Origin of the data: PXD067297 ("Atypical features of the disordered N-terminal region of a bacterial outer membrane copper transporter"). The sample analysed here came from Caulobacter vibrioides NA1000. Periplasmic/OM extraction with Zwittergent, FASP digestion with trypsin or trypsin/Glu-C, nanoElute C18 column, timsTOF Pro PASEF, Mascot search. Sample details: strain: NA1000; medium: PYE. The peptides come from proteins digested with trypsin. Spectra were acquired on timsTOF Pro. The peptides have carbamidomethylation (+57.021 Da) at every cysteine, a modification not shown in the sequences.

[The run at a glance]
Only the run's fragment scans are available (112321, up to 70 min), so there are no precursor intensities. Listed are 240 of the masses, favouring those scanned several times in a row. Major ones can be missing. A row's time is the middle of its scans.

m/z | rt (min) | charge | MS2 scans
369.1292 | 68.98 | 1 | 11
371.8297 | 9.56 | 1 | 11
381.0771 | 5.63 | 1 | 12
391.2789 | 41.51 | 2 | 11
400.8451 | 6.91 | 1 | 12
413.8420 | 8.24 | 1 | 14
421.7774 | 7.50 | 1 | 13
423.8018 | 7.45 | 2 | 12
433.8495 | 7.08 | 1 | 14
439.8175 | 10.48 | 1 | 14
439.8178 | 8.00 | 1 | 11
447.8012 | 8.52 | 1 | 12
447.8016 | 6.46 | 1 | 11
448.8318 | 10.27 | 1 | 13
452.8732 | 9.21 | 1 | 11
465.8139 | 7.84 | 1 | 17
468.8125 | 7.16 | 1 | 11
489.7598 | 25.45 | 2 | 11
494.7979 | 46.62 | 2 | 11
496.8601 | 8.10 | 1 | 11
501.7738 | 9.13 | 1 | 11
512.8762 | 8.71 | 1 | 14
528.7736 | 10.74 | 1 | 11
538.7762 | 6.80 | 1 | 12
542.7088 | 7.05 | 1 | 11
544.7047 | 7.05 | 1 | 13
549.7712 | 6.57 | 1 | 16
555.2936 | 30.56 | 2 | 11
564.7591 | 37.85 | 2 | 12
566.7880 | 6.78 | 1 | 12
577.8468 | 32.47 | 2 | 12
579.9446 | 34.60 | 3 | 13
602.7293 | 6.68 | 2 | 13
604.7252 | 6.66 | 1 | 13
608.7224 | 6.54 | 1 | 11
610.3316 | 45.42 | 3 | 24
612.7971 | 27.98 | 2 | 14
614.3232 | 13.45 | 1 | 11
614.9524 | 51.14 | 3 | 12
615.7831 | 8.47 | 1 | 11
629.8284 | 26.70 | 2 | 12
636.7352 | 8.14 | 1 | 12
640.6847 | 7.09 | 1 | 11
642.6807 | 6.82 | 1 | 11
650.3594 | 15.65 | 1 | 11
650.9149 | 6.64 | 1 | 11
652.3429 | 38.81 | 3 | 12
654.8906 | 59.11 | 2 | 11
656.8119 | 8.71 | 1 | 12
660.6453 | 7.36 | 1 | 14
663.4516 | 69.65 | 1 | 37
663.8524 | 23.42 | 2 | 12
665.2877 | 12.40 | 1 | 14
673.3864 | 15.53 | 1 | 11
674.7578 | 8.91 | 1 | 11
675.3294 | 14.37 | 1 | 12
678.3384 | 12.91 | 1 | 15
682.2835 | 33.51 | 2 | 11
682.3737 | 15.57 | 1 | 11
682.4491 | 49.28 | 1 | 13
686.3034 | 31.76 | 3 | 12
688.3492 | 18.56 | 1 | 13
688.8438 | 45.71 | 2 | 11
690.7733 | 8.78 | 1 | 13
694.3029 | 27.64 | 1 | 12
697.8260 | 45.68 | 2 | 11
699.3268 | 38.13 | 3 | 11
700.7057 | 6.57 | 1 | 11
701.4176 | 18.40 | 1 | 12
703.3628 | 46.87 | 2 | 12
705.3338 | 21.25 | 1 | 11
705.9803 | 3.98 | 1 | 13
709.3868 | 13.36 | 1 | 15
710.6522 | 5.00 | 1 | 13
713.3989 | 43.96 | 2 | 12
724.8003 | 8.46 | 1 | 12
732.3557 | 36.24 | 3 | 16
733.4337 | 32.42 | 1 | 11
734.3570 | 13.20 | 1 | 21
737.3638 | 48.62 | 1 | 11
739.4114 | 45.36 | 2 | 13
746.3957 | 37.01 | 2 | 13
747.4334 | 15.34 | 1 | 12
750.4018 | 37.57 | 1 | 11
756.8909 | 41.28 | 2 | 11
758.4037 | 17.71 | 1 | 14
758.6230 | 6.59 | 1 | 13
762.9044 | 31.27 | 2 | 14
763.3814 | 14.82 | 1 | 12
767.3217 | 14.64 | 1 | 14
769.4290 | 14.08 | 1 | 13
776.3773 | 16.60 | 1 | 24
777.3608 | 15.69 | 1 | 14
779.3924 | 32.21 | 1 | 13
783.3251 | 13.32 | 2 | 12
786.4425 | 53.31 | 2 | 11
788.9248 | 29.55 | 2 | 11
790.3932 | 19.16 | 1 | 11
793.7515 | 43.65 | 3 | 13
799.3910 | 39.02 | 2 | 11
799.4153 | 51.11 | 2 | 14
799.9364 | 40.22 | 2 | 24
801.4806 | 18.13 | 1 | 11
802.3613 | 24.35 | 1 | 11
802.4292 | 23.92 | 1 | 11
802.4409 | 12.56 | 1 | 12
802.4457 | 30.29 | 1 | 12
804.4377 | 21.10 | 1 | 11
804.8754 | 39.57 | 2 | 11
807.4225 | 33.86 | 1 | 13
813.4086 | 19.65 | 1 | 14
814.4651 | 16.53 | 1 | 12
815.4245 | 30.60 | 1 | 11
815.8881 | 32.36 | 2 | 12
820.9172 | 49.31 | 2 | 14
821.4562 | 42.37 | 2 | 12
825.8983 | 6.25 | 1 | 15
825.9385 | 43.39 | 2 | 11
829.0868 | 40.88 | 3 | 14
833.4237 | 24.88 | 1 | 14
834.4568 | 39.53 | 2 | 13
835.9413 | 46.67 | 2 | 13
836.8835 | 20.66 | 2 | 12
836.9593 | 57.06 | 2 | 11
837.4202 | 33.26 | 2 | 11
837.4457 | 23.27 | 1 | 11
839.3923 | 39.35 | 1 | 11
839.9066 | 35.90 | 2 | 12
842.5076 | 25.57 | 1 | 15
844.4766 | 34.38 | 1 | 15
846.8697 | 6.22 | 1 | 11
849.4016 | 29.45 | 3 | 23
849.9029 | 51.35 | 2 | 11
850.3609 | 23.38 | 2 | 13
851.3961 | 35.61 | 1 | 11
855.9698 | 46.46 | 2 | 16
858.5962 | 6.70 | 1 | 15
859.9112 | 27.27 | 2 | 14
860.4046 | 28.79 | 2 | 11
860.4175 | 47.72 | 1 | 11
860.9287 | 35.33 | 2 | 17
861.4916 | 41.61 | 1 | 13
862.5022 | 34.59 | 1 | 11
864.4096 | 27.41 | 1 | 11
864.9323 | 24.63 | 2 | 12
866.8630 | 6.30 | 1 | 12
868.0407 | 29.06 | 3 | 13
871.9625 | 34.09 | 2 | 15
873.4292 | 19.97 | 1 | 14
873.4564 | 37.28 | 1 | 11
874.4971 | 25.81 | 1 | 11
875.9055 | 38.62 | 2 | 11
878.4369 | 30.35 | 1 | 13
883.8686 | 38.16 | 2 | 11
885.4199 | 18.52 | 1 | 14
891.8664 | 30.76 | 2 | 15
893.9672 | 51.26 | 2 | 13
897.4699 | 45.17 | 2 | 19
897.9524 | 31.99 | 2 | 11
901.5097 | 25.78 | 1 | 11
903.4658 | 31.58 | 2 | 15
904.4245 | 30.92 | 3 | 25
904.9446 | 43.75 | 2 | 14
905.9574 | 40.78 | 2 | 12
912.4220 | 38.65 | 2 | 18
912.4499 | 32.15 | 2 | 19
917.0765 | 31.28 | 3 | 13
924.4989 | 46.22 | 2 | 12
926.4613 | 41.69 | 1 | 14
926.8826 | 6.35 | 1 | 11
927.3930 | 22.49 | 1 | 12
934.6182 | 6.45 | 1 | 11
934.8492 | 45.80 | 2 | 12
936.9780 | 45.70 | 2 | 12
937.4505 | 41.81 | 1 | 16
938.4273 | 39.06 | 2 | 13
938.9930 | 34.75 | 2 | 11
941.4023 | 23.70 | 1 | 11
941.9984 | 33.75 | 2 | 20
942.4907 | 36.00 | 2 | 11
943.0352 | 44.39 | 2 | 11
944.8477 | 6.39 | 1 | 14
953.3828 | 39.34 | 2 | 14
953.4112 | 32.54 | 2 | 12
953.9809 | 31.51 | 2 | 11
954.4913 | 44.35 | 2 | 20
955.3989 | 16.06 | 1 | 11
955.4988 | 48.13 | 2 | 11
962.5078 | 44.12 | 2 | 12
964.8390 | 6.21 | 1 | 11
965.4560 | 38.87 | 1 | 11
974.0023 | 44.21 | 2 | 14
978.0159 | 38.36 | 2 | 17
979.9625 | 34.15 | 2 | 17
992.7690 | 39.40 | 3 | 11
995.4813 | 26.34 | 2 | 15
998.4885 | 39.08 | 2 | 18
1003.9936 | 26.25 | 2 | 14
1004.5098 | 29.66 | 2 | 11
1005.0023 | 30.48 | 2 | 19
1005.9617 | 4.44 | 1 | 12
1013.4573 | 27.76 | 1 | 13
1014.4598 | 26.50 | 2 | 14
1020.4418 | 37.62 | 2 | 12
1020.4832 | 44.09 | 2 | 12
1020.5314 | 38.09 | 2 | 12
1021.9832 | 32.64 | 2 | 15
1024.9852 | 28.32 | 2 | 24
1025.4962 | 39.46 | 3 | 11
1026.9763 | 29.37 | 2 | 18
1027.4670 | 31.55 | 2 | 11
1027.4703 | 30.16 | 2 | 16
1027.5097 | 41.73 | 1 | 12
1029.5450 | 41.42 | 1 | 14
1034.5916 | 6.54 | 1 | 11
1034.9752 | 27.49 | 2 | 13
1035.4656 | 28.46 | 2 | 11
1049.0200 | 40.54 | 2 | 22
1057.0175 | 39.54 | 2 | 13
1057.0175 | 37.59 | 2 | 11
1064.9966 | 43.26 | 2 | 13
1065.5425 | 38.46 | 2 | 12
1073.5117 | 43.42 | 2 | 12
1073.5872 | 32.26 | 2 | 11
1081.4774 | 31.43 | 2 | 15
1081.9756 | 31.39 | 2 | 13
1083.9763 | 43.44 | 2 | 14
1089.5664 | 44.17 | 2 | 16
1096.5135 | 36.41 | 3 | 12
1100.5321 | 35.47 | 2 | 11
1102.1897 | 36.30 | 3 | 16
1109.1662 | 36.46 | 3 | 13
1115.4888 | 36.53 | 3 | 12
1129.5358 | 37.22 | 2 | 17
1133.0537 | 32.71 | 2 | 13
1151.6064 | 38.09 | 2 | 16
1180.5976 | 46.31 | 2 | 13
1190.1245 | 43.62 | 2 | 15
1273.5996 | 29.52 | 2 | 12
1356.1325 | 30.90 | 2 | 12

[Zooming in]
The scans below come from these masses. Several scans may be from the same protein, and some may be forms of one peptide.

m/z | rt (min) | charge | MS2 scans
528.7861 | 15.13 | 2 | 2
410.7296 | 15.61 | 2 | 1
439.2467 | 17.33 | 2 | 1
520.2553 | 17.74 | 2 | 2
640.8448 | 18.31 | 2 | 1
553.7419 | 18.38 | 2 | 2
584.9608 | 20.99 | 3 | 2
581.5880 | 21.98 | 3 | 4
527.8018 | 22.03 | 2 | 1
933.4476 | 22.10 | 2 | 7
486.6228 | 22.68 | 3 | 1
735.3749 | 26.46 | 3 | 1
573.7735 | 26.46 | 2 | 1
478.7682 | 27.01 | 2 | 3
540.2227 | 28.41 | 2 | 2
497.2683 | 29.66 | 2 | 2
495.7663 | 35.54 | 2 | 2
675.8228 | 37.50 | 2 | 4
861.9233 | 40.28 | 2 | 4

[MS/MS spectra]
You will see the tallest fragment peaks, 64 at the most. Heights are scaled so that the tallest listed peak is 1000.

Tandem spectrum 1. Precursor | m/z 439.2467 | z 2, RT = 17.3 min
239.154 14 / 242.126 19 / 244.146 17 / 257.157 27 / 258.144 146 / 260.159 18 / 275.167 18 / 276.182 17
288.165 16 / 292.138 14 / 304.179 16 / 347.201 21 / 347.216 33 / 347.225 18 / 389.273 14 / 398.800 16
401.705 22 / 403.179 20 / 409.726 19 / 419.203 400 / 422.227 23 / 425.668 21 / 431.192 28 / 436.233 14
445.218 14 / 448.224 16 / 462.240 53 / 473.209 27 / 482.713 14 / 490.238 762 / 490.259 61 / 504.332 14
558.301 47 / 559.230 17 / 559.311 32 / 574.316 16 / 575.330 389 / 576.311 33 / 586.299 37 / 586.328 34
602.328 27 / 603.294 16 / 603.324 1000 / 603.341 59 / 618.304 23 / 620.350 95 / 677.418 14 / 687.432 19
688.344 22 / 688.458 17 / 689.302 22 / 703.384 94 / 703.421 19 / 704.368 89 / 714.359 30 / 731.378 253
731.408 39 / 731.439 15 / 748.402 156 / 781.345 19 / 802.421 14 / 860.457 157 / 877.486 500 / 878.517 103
Explained peaks:
- y2 +QK, 275.167
- y5 +DAI, 574.316
- b2 +RF, 304.179
- b3 +D, 419.203
- b4 +A, 490.238
- b5 +I, 603.324
- b6 +Q, 731.378
- y2-NH3, 258.144
- y6-H2O, 703.384
- y6-NH3, 704.368
- b4-NH3, 473.209
- b5-NH3, 586.299
- b6-NH3, 714.359
- a2, 276.182
- a4, 462.240
- a5, 575.330
- prec, 877.486
Ranked matches: {"RFDAIQK": "fairly confident"}

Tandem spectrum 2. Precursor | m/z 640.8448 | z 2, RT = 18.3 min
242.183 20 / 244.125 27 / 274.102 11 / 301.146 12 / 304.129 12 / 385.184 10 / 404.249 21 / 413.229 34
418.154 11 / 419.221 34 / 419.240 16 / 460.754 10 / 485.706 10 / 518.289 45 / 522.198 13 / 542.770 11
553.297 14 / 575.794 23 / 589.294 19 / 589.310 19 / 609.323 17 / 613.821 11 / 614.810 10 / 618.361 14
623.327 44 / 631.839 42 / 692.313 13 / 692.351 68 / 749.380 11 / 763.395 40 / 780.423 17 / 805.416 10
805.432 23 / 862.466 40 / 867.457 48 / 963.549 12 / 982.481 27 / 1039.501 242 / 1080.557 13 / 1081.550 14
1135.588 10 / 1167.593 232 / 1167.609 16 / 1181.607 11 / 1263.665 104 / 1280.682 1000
Explained peaks:
- y4, 419.221
- y5 +V, 518.289
- y7 +YV, 780.423
- y8 +S, 867.457
- y9 +D, 982.481
- y10 +G, 1039.501
- y11 +K, 1167.593
- b2 +LK, 242.183
- b7, 763.395
- b8 +V, 862.466
- y2-NH3, 244.125
- y3-NH3, 301.146
- y11-NH3 2+, 575.794
- prec-H2O 2+, 631.839
- prec, 1280.682
Ranked matches: {"LKGDSYVVTGNK": "confident"}

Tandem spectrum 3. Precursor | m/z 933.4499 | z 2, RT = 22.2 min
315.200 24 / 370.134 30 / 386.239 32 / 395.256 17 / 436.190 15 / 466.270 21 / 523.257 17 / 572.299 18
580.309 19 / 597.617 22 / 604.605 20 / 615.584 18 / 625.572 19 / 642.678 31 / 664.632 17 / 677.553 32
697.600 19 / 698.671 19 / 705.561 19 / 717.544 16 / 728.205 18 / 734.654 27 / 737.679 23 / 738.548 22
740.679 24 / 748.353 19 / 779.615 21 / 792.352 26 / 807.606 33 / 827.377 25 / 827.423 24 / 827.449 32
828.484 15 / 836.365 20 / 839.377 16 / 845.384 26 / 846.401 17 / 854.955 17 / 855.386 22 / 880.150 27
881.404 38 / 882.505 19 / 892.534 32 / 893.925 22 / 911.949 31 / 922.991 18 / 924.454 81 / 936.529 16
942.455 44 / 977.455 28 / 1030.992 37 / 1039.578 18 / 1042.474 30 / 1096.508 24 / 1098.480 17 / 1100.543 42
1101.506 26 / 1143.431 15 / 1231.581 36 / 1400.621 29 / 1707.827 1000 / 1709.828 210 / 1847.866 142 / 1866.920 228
Explained peaks:
- y3 +PAK, 315.200
- y4 +A, 386.239
- y6 +AD, 572.299
- y9 +GPT, 827.423
- y10 +D, 942.455
- y12 +SA, 1100.543
- y15 +NGQ(+0.98), 1400.621
- y18 +PPL, 1707.827
- b5, 466.270
- b6 +N, 580.309
- b10, 924.454
- b12 +DG, 1096.508
- b8-H2O, 748.353
- b9-NH3, 836.365
Ranked matches: {"GTPPLNGQ(+0.98)SADGPTADAPAK": "tentative", "GTPPLN(+0.98)GQSADGPTADAPAK": "doubtful"}
The doubt is over which residue is modified.

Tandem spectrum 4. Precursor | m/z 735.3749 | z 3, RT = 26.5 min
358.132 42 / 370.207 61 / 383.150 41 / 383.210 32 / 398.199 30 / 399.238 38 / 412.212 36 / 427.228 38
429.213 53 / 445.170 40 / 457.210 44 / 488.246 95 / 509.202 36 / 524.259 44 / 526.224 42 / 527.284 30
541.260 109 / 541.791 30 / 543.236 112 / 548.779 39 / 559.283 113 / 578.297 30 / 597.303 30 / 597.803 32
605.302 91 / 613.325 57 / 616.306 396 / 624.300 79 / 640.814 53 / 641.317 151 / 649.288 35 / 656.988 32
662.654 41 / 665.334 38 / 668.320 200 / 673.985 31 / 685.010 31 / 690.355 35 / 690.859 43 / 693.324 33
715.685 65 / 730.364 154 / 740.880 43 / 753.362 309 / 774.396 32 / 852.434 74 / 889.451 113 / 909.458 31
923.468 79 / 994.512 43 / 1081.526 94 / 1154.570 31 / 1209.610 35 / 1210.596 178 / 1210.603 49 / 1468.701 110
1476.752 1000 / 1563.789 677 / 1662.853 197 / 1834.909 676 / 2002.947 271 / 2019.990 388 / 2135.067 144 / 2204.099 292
Explained peaks:
- y4, 488.246
- y5 +A, 559.283
- y6 +G, 616.306
- y7 +H, 753.362
- y8 +V, 852.434
- y9 +A, 923.468
- y10 +A, 994.512
- y11 +S, 1081.526
- y13 +GA, 1209.610
- y13 2+, 605.302
- y14 2+ +A, 640.814
- y15 2+ +V, 690.355
- y16 +P, 1476.752
- y17 +S, 1563.789
- y18 +V, 1662.853
- y19 2+ +D, 889.451
- y20 +G, 1834.909
- y22 +GQ, 2019.990
- b4, 370.207
- b5 +G, 427.228
- b7 +DV, 641.317
- b14, 1210.603
- y16-NH3 2+, 730.364
- y20-NH3 2+, 909.458
- y22-NH3, 2002.947
- b7-NH3, 624.300
- a5, 399.238
- prec, 2204.099
- y15 2+ 13C, 690.859
Ranked matches: {"AIGQGDVSPVAGASAAVHGAPTDR": "confident"}

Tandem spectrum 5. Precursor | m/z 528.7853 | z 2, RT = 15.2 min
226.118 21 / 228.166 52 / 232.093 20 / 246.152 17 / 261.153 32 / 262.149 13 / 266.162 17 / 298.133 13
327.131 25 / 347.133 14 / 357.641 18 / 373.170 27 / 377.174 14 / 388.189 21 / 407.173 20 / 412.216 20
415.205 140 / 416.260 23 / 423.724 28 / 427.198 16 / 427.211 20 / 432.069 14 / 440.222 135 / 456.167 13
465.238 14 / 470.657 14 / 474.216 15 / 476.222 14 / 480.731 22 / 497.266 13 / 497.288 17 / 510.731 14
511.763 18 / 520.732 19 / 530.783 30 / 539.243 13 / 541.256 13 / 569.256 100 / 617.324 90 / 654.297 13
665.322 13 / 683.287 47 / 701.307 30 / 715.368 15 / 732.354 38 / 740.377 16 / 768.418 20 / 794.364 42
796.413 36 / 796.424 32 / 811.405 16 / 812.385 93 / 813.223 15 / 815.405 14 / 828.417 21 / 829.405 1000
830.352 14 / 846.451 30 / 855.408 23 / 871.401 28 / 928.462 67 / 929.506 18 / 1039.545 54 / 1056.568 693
Explained peaks:
- y2 +NK, 261.153
- y5 +NIE, 617.324
- y6 +D, 732.354
- y7 +P, 829.405
- y7 2+, 415.205
- y8 +V, 928.462
- b2 +KV, 228.166
- b7, 796.424
- y3-NH3, 373.170
- y7-H2O, 811.405
- y7-NH3, 812.385
- a7, 768.418
- prec, 1056.568
- int PDN, 327.131
- int PDNIE, 569.256
Ranked matches: {"KVPDNIENK": "confident"}

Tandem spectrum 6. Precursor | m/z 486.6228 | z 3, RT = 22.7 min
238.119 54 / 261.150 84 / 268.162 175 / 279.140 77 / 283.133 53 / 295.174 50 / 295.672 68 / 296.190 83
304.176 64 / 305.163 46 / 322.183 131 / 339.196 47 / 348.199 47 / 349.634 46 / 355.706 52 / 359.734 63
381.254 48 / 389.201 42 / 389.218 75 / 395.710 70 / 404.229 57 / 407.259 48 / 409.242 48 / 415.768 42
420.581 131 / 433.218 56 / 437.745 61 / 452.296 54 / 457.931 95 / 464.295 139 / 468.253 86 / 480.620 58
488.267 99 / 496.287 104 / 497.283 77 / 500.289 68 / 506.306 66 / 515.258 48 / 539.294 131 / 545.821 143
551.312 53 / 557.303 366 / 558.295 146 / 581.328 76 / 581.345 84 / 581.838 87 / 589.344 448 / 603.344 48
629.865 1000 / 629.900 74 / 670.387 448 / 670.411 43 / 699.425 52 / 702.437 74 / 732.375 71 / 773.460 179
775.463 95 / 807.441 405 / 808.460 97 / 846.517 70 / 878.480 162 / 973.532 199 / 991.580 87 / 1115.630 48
Explained peaks:
- y4, 389.218
- y6 +AP, 557.303
- y7 +I, 670.387
- y8 +H, 807.441
- y8 2+, 404.229
- y9 +A, 878.480
- y10 +L, 991.580
- y10 2+, 496.287
- y11 2+ +V, 545.821
- y12 2+ +A, 581.345
- y13 2+ +P, 629.865
- y8-NH3 2+, 395.710
- prec-H2O 3+, 480.620
- int PAVLAH, 589.344
Ranked matches: {"AKPAVLAHIAPQGGK": "confident"}

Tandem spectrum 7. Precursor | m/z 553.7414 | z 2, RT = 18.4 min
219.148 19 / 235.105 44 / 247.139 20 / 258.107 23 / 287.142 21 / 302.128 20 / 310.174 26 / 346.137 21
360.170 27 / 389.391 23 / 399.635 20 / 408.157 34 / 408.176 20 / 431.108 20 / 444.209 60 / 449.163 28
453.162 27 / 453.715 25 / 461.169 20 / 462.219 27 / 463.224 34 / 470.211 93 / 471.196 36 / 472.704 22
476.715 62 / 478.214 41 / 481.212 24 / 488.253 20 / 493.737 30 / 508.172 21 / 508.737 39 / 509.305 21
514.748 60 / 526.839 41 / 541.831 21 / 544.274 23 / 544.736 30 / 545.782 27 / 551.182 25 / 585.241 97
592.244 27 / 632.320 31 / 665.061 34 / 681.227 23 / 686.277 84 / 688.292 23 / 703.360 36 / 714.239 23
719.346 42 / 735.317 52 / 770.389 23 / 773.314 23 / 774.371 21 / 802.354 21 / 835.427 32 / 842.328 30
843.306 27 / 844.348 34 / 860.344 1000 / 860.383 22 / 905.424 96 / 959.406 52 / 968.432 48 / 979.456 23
Explained peaks:
- y2 +YK, 310.174
- y3 +C, 470.211
- y4 +D, 585.241
- y5 +T, 686.277
- y6 +S, 773.314
- y7 +S, 860.344
- y8 +V, 959.406
- y7-H2O, 842.328
- y7-NH3, 843.306
- y8-H2O 2+, 471.196
- a2, 219.148
- prec-H2O 2+, 544.736
Ranked matches: {"FVSSTDCYK": "confident"}

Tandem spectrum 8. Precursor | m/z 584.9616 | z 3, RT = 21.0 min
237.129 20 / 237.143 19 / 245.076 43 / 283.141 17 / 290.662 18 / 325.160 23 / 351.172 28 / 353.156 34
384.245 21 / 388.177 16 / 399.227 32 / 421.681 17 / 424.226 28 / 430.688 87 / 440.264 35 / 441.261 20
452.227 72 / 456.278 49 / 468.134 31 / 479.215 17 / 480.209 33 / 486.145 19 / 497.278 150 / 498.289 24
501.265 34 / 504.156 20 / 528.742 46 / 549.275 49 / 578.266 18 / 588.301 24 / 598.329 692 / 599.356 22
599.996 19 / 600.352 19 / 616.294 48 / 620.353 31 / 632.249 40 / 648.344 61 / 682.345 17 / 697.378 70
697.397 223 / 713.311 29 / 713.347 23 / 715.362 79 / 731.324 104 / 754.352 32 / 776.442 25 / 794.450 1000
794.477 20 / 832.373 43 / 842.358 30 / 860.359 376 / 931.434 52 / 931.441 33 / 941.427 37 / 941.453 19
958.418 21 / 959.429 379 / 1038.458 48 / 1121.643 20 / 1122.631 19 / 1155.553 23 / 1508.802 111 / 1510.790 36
Explained peaks:
- y4, 440.264
- y5 +G, 497.278
- y6 +T, 598.329
- y7 +V, 697.397
- y8 +P, 794.450
- y15, 1508.802
- b2 +DE, 245.076
- b5 +DGS, 504.156
- b6 +K, 632.249
- b7 +V, 731.324
- b8 +E, 860.359
- b8 2+, 430.688
- b9 +V, 959.429
- b10 2+ +P, 528.742
- b11 +V, 1155.553
- b15 2+, 754.352
- y6-H2O 2+, 290.662
- y8-H2O, 776.442
- b5-H2O, 486.145
- b7-H2O, 713.311
- b8-H2O, 842.358
- b8-H2O 2+, 421.681
- b9-H2O, 941.427
- a9, 931.434
- int TGGH, 353.156
- int KVEV, 456.278
- int PVTGGH, 549.275
Ranked matches: {"DEDGSKVEVPVTGGHVK": "confident"}

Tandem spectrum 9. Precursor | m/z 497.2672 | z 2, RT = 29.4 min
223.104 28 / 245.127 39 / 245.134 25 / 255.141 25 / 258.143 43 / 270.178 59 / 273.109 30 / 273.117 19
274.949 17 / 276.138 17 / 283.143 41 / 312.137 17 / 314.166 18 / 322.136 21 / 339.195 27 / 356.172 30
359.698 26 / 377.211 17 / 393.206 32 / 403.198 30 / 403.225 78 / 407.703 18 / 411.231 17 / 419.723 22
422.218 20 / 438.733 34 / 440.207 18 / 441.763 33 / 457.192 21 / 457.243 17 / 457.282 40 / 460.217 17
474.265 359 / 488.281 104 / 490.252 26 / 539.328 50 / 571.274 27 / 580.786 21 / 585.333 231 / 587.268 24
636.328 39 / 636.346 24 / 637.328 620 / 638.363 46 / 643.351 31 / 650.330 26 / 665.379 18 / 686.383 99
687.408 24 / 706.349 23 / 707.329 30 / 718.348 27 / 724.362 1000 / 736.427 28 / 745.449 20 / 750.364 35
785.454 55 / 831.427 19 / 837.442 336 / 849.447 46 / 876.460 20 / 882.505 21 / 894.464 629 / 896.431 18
Explained peaks:
- y3 +LDR, 403.225
- y4 +A, 474.265
- y5 +Y, 637.328
- y6 +S, 724.362
- y7 +L, 837.442
- y8 +G, 894.464
- b3 +VGL, 270.178
- y2-NH3, 273.117
- y4-NH3, 457.243
- y6-H2O, 706.349
- y6-NH3, 707.329
- y8-H2O, 876.460
- y8-H2O 2+, 438.733
- b7-H2O, 686.383
- int GLS, 258.143
- int SYA, 322.136
Ranked matches: {"VGLSYALDR": "confident"}

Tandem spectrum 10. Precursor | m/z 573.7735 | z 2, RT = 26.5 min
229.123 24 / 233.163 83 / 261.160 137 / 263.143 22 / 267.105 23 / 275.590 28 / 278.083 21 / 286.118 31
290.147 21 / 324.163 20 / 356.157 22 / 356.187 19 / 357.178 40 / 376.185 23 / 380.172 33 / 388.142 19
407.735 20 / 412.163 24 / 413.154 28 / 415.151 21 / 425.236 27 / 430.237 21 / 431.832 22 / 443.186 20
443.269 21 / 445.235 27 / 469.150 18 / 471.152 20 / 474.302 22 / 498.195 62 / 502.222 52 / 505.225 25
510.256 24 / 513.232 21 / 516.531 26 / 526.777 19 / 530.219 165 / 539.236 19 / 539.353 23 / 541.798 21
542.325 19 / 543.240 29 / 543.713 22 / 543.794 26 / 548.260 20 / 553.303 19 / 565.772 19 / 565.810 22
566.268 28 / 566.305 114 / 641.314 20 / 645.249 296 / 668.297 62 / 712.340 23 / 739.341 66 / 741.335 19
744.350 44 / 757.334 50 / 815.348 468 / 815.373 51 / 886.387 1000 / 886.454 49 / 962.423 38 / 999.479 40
Explained peaks:
- y3 +AHE, 356.157
- y4 +S, 443.186
- y5 +S, 530.219
- y6 +D, 645.249
- y8 +GI, 815.348
- y9 +A, 886.387
- b2 +FI, 261.160
- b10, 999.479
- y2-H2O, 267.105
- a2, 233.163
- int AGID, 357.178
Ranked matches: {"FIAGIDSSAHE": "confident"}

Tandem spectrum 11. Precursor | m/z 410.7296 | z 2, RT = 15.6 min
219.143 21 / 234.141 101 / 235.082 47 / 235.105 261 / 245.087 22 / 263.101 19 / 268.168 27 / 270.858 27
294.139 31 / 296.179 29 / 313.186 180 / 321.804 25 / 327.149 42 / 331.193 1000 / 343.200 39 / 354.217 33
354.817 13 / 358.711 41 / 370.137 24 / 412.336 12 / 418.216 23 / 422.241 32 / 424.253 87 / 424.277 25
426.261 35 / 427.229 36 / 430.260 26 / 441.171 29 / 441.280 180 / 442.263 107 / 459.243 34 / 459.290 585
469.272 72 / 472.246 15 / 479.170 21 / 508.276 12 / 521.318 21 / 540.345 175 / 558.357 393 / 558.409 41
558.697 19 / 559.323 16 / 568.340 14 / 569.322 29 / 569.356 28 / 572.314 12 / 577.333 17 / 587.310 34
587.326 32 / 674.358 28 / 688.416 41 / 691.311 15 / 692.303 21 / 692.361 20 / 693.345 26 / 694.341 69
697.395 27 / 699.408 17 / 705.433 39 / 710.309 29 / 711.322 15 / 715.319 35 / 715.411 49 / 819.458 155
Explained peaks:
- y2 +SK, 234.141
- y3 +P, 331.193
- y4 +K, 459.290
- y5 +V, 558.357
- y6 +F, 705.433
- b2 +DF, 263.101
- b5 +VKP, 587.326
- b6 +S, 674.358
- y3-H2O, 313.186
- y4-H2O, 441.280
- y4-NH3, 442.263
- y5-H2O, 540.345
- y6-NH3, 688.416
- a2, 235.105
- a5, 559.323
Ranked matches: {"DFVKPSK": "confident"}

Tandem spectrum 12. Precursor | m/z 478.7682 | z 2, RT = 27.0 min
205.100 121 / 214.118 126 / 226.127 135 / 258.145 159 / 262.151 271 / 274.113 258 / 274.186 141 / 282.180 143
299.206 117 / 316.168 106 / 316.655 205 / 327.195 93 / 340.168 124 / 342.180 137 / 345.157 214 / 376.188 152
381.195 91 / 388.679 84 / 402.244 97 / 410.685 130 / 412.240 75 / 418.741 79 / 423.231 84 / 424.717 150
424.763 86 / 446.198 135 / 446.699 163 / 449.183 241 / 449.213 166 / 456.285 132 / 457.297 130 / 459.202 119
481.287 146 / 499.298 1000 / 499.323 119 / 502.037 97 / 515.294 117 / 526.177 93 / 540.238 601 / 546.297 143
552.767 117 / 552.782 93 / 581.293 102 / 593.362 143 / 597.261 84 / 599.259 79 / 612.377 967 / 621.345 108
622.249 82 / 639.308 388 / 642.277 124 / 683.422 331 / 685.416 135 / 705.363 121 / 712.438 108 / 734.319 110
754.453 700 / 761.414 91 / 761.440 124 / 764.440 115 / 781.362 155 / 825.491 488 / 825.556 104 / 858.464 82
Explained peaks:
- y2 +VR, 274.186
- y3 +Q, 402.244
- y4 +P, 499.298
- y5 +L, 612.377
- y6 +A, 683.422
- y7 +A, 754.453
- y8 +A, 825.491
- b4, 345.157
- y4-H2O, 481.287
- int AAA, 214.118
- int ALP, 282.180
Ranked matches: {"MAAALPQVR": "confident"}

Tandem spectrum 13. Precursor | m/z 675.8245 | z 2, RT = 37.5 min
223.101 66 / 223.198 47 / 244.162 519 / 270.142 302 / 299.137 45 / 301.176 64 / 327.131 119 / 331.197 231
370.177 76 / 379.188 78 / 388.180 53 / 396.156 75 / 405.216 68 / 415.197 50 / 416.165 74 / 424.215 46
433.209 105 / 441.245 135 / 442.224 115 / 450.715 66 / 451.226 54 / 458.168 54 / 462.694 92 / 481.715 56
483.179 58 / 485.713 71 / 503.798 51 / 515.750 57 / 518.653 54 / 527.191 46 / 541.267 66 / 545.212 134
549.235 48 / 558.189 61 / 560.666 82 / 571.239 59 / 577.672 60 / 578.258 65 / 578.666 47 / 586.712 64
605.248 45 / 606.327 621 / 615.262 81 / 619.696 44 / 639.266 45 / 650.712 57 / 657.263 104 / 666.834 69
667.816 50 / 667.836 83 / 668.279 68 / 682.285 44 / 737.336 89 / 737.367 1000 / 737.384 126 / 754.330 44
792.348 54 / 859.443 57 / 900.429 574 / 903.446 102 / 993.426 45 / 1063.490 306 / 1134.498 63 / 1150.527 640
Explained peaks:
- y2 +PK, 244.162
- y3 +S, 331.197
- y5 +FQ, 606.327
- y6 +M, 737.367
- y7 +Y, 900.429
- y7 2+, 450.715
- y8 +Y, 1063.490
- y9 +S, 1150.527
- b4, 451.226
- y4-H2O, 441.245
- y4-NH3, 442.224
- b3-H2O, 270.142
- b4-H2O, 433.209
- int YYMF, 605.248
Ranked matches: {"SLSYYMFQSPK": "confident"}

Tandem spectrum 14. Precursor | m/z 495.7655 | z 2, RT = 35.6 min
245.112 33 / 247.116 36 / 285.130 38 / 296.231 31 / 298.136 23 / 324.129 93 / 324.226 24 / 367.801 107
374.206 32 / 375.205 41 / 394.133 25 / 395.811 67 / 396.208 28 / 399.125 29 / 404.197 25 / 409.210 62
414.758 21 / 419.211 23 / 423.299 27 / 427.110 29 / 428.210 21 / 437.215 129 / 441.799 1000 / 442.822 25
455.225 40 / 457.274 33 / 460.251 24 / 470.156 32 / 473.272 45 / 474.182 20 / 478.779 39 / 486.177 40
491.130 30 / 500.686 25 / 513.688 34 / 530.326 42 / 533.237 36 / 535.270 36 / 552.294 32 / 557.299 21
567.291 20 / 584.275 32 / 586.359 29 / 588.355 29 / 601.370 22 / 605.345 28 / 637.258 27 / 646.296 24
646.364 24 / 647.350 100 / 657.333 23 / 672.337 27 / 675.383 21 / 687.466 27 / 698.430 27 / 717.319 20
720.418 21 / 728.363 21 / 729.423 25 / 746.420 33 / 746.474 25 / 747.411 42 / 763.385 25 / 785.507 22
Explained peaks:
- y2 +PE, 245.112
- b3 +DAH, 324.129
- b4 +L, 437.215
- b6 +PI, 647.350
- b7 +V, 746.420
Ranked matches: {"DAHLPIVPE": "leaning"}

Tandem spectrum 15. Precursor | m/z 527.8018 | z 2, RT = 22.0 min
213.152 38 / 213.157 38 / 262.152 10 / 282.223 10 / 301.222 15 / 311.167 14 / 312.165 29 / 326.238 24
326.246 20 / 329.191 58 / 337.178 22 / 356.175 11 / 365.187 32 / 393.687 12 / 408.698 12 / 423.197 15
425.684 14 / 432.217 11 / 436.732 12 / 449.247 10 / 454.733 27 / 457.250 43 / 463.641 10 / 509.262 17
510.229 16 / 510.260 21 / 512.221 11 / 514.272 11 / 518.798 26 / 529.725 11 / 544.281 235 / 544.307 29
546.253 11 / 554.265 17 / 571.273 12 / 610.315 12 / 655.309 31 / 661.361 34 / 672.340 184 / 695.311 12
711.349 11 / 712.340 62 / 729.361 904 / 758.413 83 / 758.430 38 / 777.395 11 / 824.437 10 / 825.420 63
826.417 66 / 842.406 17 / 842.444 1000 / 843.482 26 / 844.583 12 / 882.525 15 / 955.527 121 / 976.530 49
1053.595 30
Explained peaks:
- y3 +GPR, 329.191
- y4 +Q, 457.250
- y5 +S, 544.281
- y6 +Q, 672.340
- y7 +G, 729.361
- y7 2+, 365.187
- y8 +L, 842.444
- y9 +L, 955.527
- b2 +VL, 213.157
- b3 +L, 326.246
- y3-NH3, 312.165
- y6-NH3, 655.309
- y7-H2O, 711.349
- y7-NH3, 712.340
- y7-H2O 2+, 356.175
- y8-H2O, 824.437
- y8-NH3, 825.420
- prec-H2O 2+, 518.798
- y8-NH3 13C, 826.417
Ranked matches: {"VLLGQSQGPR": "confident"}

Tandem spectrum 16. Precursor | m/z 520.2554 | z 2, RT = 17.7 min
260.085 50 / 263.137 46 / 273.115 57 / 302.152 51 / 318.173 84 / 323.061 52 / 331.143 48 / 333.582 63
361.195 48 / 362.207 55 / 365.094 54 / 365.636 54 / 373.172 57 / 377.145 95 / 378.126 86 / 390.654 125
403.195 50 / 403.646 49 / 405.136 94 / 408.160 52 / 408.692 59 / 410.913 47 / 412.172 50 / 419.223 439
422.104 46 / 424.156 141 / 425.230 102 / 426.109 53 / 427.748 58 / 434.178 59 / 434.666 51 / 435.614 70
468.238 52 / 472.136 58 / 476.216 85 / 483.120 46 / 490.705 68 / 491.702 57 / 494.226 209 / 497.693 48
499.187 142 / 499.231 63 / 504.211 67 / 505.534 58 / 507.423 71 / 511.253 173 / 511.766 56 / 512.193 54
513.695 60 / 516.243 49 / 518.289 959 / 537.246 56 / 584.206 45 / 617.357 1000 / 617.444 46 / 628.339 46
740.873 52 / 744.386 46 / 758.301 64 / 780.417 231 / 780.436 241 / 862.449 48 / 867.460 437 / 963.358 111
Relative to scan 2, the neutral mass is about 241.18 Da lighter. Recurring here: that scan's y4, y5, y7 and y8.
Explained peaks:
- y3 +GNK, 318.173
- y4 +T, 419.223
- y5 +V, 518.289
- y6 +V, 617.357
- y7 +Y, 780.417
- y8 +S, 867.460
- b3 +GDS, 260.085
- y8-H2O 2+, 425.230
- b4-H2O, 405.136
- b5-H2O, 504.211
- prec-H2O 2+, 511.253
- int YV, 263.137
- int TGN, 273.115
- int YVV, 362.207
Ranked matches: {"GDSYVVTGNK": "confident"}

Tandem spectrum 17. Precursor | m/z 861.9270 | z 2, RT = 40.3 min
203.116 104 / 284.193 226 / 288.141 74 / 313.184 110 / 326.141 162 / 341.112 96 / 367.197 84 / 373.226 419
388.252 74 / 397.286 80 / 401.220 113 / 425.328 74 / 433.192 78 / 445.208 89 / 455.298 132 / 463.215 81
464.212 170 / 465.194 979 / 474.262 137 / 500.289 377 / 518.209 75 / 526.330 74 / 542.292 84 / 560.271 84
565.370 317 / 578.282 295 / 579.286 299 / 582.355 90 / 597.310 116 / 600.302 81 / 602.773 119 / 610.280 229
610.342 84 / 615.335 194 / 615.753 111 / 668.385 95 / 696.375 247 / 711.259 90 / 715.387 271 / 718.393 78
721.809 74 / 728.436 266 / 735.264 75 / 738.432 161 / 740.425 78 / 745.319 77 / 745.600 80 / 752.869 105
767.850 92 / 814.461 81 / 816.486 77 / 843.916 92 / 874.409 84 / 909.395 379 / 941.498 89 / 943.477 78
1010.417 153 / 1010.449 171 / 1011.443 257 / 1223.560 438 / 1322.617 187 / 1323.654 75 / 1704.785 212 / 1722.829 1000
Explained peaks:
- y5, 463.215
- y6 +F, 610.280
- y9 +PDS, 909.395
- y10 +T, 1010.449
- y12 +NV, 1223.560
- y13 +V, 1322.617
- b3 +VMG, 288.141
- b4 +I, 401.220
- b5 +V, 500.289
- b8 +NVT, 814.461
- y5-H2O, 445.208
- b6-NH3, 597.310
- b7-NH3, 696.375
- a4, 373.226
- prec, 1722.829
- int VNV, 313.184
Ranked matches: {"VMGIVNVTPDSFSDGGK": "fairly confident"}

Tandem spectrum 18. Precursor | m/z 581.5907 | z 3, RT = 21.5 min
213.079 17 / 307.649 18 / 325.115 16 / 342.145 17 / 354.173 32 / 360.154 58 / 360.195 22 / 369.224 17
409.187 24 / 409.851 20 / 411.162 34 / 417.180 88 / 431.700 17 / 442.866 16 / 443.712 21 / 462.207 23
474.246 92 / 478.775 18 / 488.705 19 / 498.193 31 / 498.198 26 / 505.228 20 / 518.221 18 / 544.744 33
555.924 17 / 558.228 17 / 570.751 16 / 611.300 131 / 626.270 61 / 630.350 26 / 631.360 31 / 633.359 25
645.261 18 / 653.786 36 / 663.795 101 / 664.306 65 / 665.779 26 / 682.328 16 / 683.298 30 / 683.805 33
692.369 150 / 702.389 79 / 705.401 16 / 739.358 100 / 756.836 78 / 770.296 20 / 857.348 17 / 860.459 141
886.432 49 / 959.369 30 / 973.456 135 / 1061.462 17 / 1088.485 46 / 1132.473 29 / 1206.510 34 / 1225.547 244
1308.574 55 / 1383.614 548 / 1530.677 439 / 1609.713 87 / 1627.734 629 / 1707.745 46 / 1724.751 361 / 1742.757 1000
Explained peaks:
- y3 +NAR, 360.195
- y4 +N, 474.246
- y5 +H, 611.300
- y6 +A, 682.328
- y7 +G, 739.358
- y8 +F, 886.432
- y8 2+, 443.712
- y9 +S, 973.456
- y10 +D, 1088.485
- y10 2+, 544.744
- y11 +H, 1225.547
- y12 2+ +T, 663.795
- y13 +G, 1383.614
- y14 +F, 1530.677
- y15 +P, 1627.734
- b3 +DPF, 360.154
- b4 +G, 417.180
- b5 +T, 518.221
- b7 +HD, 770.296
- b8 +S, 857.348
- b11 +FGA, 1132.473
- y12-H2O, 1308.574
- y13-H2O 2+, 683.298
- y13-NH3 2+, 683.805
- y14-H2O 2+, 756.836
- y15-H2O, 1609.713
- b3-H2O, 342.145
- b12-H2O 2+, 626.270
- prec, 1742.757
- int GTHD, 411.162
Ranked matches: {"DPFGTHDSFGAHNNAR": "confident"}

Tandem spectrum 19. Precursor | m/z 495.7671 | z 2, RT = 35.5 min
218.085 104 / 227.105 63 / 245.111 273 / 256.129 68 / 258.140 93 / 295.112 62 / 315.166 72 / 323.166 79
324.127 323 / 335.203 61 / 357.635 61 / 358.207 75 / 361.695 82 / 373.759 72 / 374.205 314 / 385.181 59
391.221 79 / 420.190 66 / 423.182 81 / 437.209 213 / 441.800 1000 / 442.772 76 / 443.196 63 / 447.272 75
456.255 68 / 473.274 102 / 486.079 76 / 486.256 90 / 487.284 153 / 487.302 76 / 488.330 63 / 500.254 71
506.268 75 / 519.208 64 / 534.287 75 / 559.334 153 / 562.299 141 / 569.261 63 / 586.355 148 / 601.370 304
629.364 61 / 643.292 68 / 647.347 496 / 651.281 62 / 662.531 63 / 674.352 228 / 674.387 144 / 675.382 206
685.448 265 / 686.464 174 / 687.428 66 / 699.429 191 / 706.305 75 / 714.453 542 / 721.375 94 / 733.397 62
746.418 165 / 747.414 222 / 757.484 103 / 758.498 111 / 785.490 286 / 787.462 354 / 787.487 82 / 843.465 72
Explained peaks:
- y2 +PE, 245.111
- b3 +DAH, 324.127
- b4 +L, 437.209
- b6 +PI, 647.347
- b7 +V, 746.418
- b8 +P, 843.465
- y2-H2O, 227.105
Ranked matches: {"DAHLPIVPE": "confident"}

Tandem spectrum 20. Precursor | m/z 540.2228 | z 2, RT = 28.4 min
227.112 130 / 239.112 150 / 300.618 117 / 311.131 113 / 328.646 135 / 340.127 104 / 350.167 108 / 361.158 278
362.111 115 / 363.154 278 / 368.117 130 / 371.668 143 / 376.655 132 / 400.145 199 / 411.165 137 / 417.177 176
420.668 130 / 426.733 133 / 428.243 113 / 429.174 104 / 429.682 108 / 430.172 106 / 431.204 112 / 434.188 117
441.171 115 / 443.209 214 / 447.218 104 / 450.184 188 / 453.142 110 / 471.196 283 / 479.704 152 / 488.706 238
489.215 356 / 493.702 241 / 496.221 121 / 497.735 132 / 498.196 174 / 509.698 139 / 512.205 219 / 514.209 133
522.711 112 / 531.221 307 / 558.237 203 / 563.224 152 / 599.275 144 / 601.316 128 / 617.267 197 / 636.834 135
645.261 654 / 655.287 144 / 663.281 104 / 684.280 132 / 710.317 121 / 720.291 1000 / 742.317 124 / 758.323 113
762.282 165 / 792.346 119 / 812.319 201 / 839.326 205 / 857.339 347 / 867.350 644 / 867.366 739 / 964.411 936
Against scan 18, this peptide measures about 663.32 Da lighter. Recurring here: that scan's b4 and b8. Shifted by that mass: scan 18's y13 to 720.291 (y7 here), y14 to 867.366 (y8 here), y15 to 964.411 (y9 here).
Explained peaks:
- y6, 663.281
- y7 +G, 720.291
- y8 +F, 867.366
- y8 2+, 434.188
- y9 +P, 964.411
- b4, 417.177
- b6 +TH, 655.287
- b8 +DS, 857.339
- b8 2+, 429.174
- y6-H2O, 645.261
- b7-H2O 2+, 376.655
- b8-H2O, 839.326
- b9-H2O 2+, 493.702
- prec-H2O 2+, 531.221
- int HDS, 340.127
- int GTHD, 411.165
- int THDS, 441.171
Ranked matches: {"DPFGTHDSFG": "confident"}

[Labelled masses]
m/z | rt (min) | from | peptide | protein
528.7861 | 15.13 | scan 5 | KVPDNIENK | lysS
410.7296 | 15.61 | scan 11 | DFVKPSK | lysS
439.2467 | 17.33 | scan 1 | RFDAIQK | lysS
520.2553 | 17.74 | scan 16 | GDSYVVTGNK | Acyl-CoA dehydrogenase (A0A0H3CAZ0)
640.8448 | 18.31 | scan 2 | LKGDSYVVTGNK | Acyl-CoA dehydrogenase (A0A0H3CAZ0)
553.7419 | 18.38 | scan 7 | FVSSTDCYK | lysS
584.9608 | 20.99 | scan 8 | DEDGSKVEVPVTGGHVK | lysS
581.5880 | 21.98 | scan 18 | DPFGTHDSFGAHNNAR | lysS
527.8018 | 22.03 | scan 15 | VLLGQSQGPR | lysS
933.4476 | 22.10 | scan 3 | GTPPLNGQ(+0.98)SADGPTADAPAK (only a guess) | Uncharacterized protein (A0A0H3C5I4), if the peptide is right
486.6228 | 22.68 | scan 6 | AKPAVLAHIAPQGGK | Acyl-CoA dehydrogenase (A0A0H3CAZ0)
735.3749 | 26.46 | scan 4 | AIGQGDVSPVAGASAAVHGAPTDR | DUF4136 domain-containing protein (A0A0H3CCA5)
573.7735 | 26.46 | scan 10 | FIAGIDSSAHE | Dihydropteroate synthase (A0A0H3CCU6)
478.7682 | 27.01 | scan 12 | MAAALPQVR | Acetyltransferase, GNAT family (A0A0H3C7Z7)
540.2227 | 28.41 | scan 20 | DPFGTHDSFG | lysS
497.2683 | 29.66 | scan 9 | VGLSYALDR | Acyl-CoA dehydrogenase (A0A0H3CAZ0)
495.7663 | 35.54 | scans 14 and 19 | DAHLPIVPE | Acetyltransferase, GNAT family (A0A0H3C7Z7)
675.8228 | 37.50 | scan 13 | SLSYYMFQSPK | lysS
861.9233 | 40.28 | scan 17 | VMGIVNVTPDSFSDGGK | Dihydropteroate synthase (A0A0H3CCU6)

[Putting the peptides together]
- Scans 1, 5, 7, 8, 11, 13, 15, 18 and 20: 9 peptides of Lysine--tRNA ligase (lysS, B8GXH3). These scans cover residues 118-126, 142-157, 171-179, 193-199, 245-261, 342-352, 456-462 and 521-530 of its 552 residues.
- Scans 2, 6, 9 and 16: 4 peptides of Acyl-CoA dehydrogenase (CCNA_03184, A0A0H3CAZ0). These scans cover residues 36-50, 315-326 and 442-450 of its 564 residues.
- Scans 10 and 17: 2 peptides of Dihydropteroate synthase (CCNA_03332, A0A0H3CCU6). These scans cover residues 9-25 and 216-226 of its 274 residues.
- Scans 12 and 19: 2 peptides of Acetyltransferase, GNAT family (CCNA_00859, A0A0H3C7Z7). These scans cover residues 155-163 and 178-186 of its 295 residues. Scan 14 may belong here too.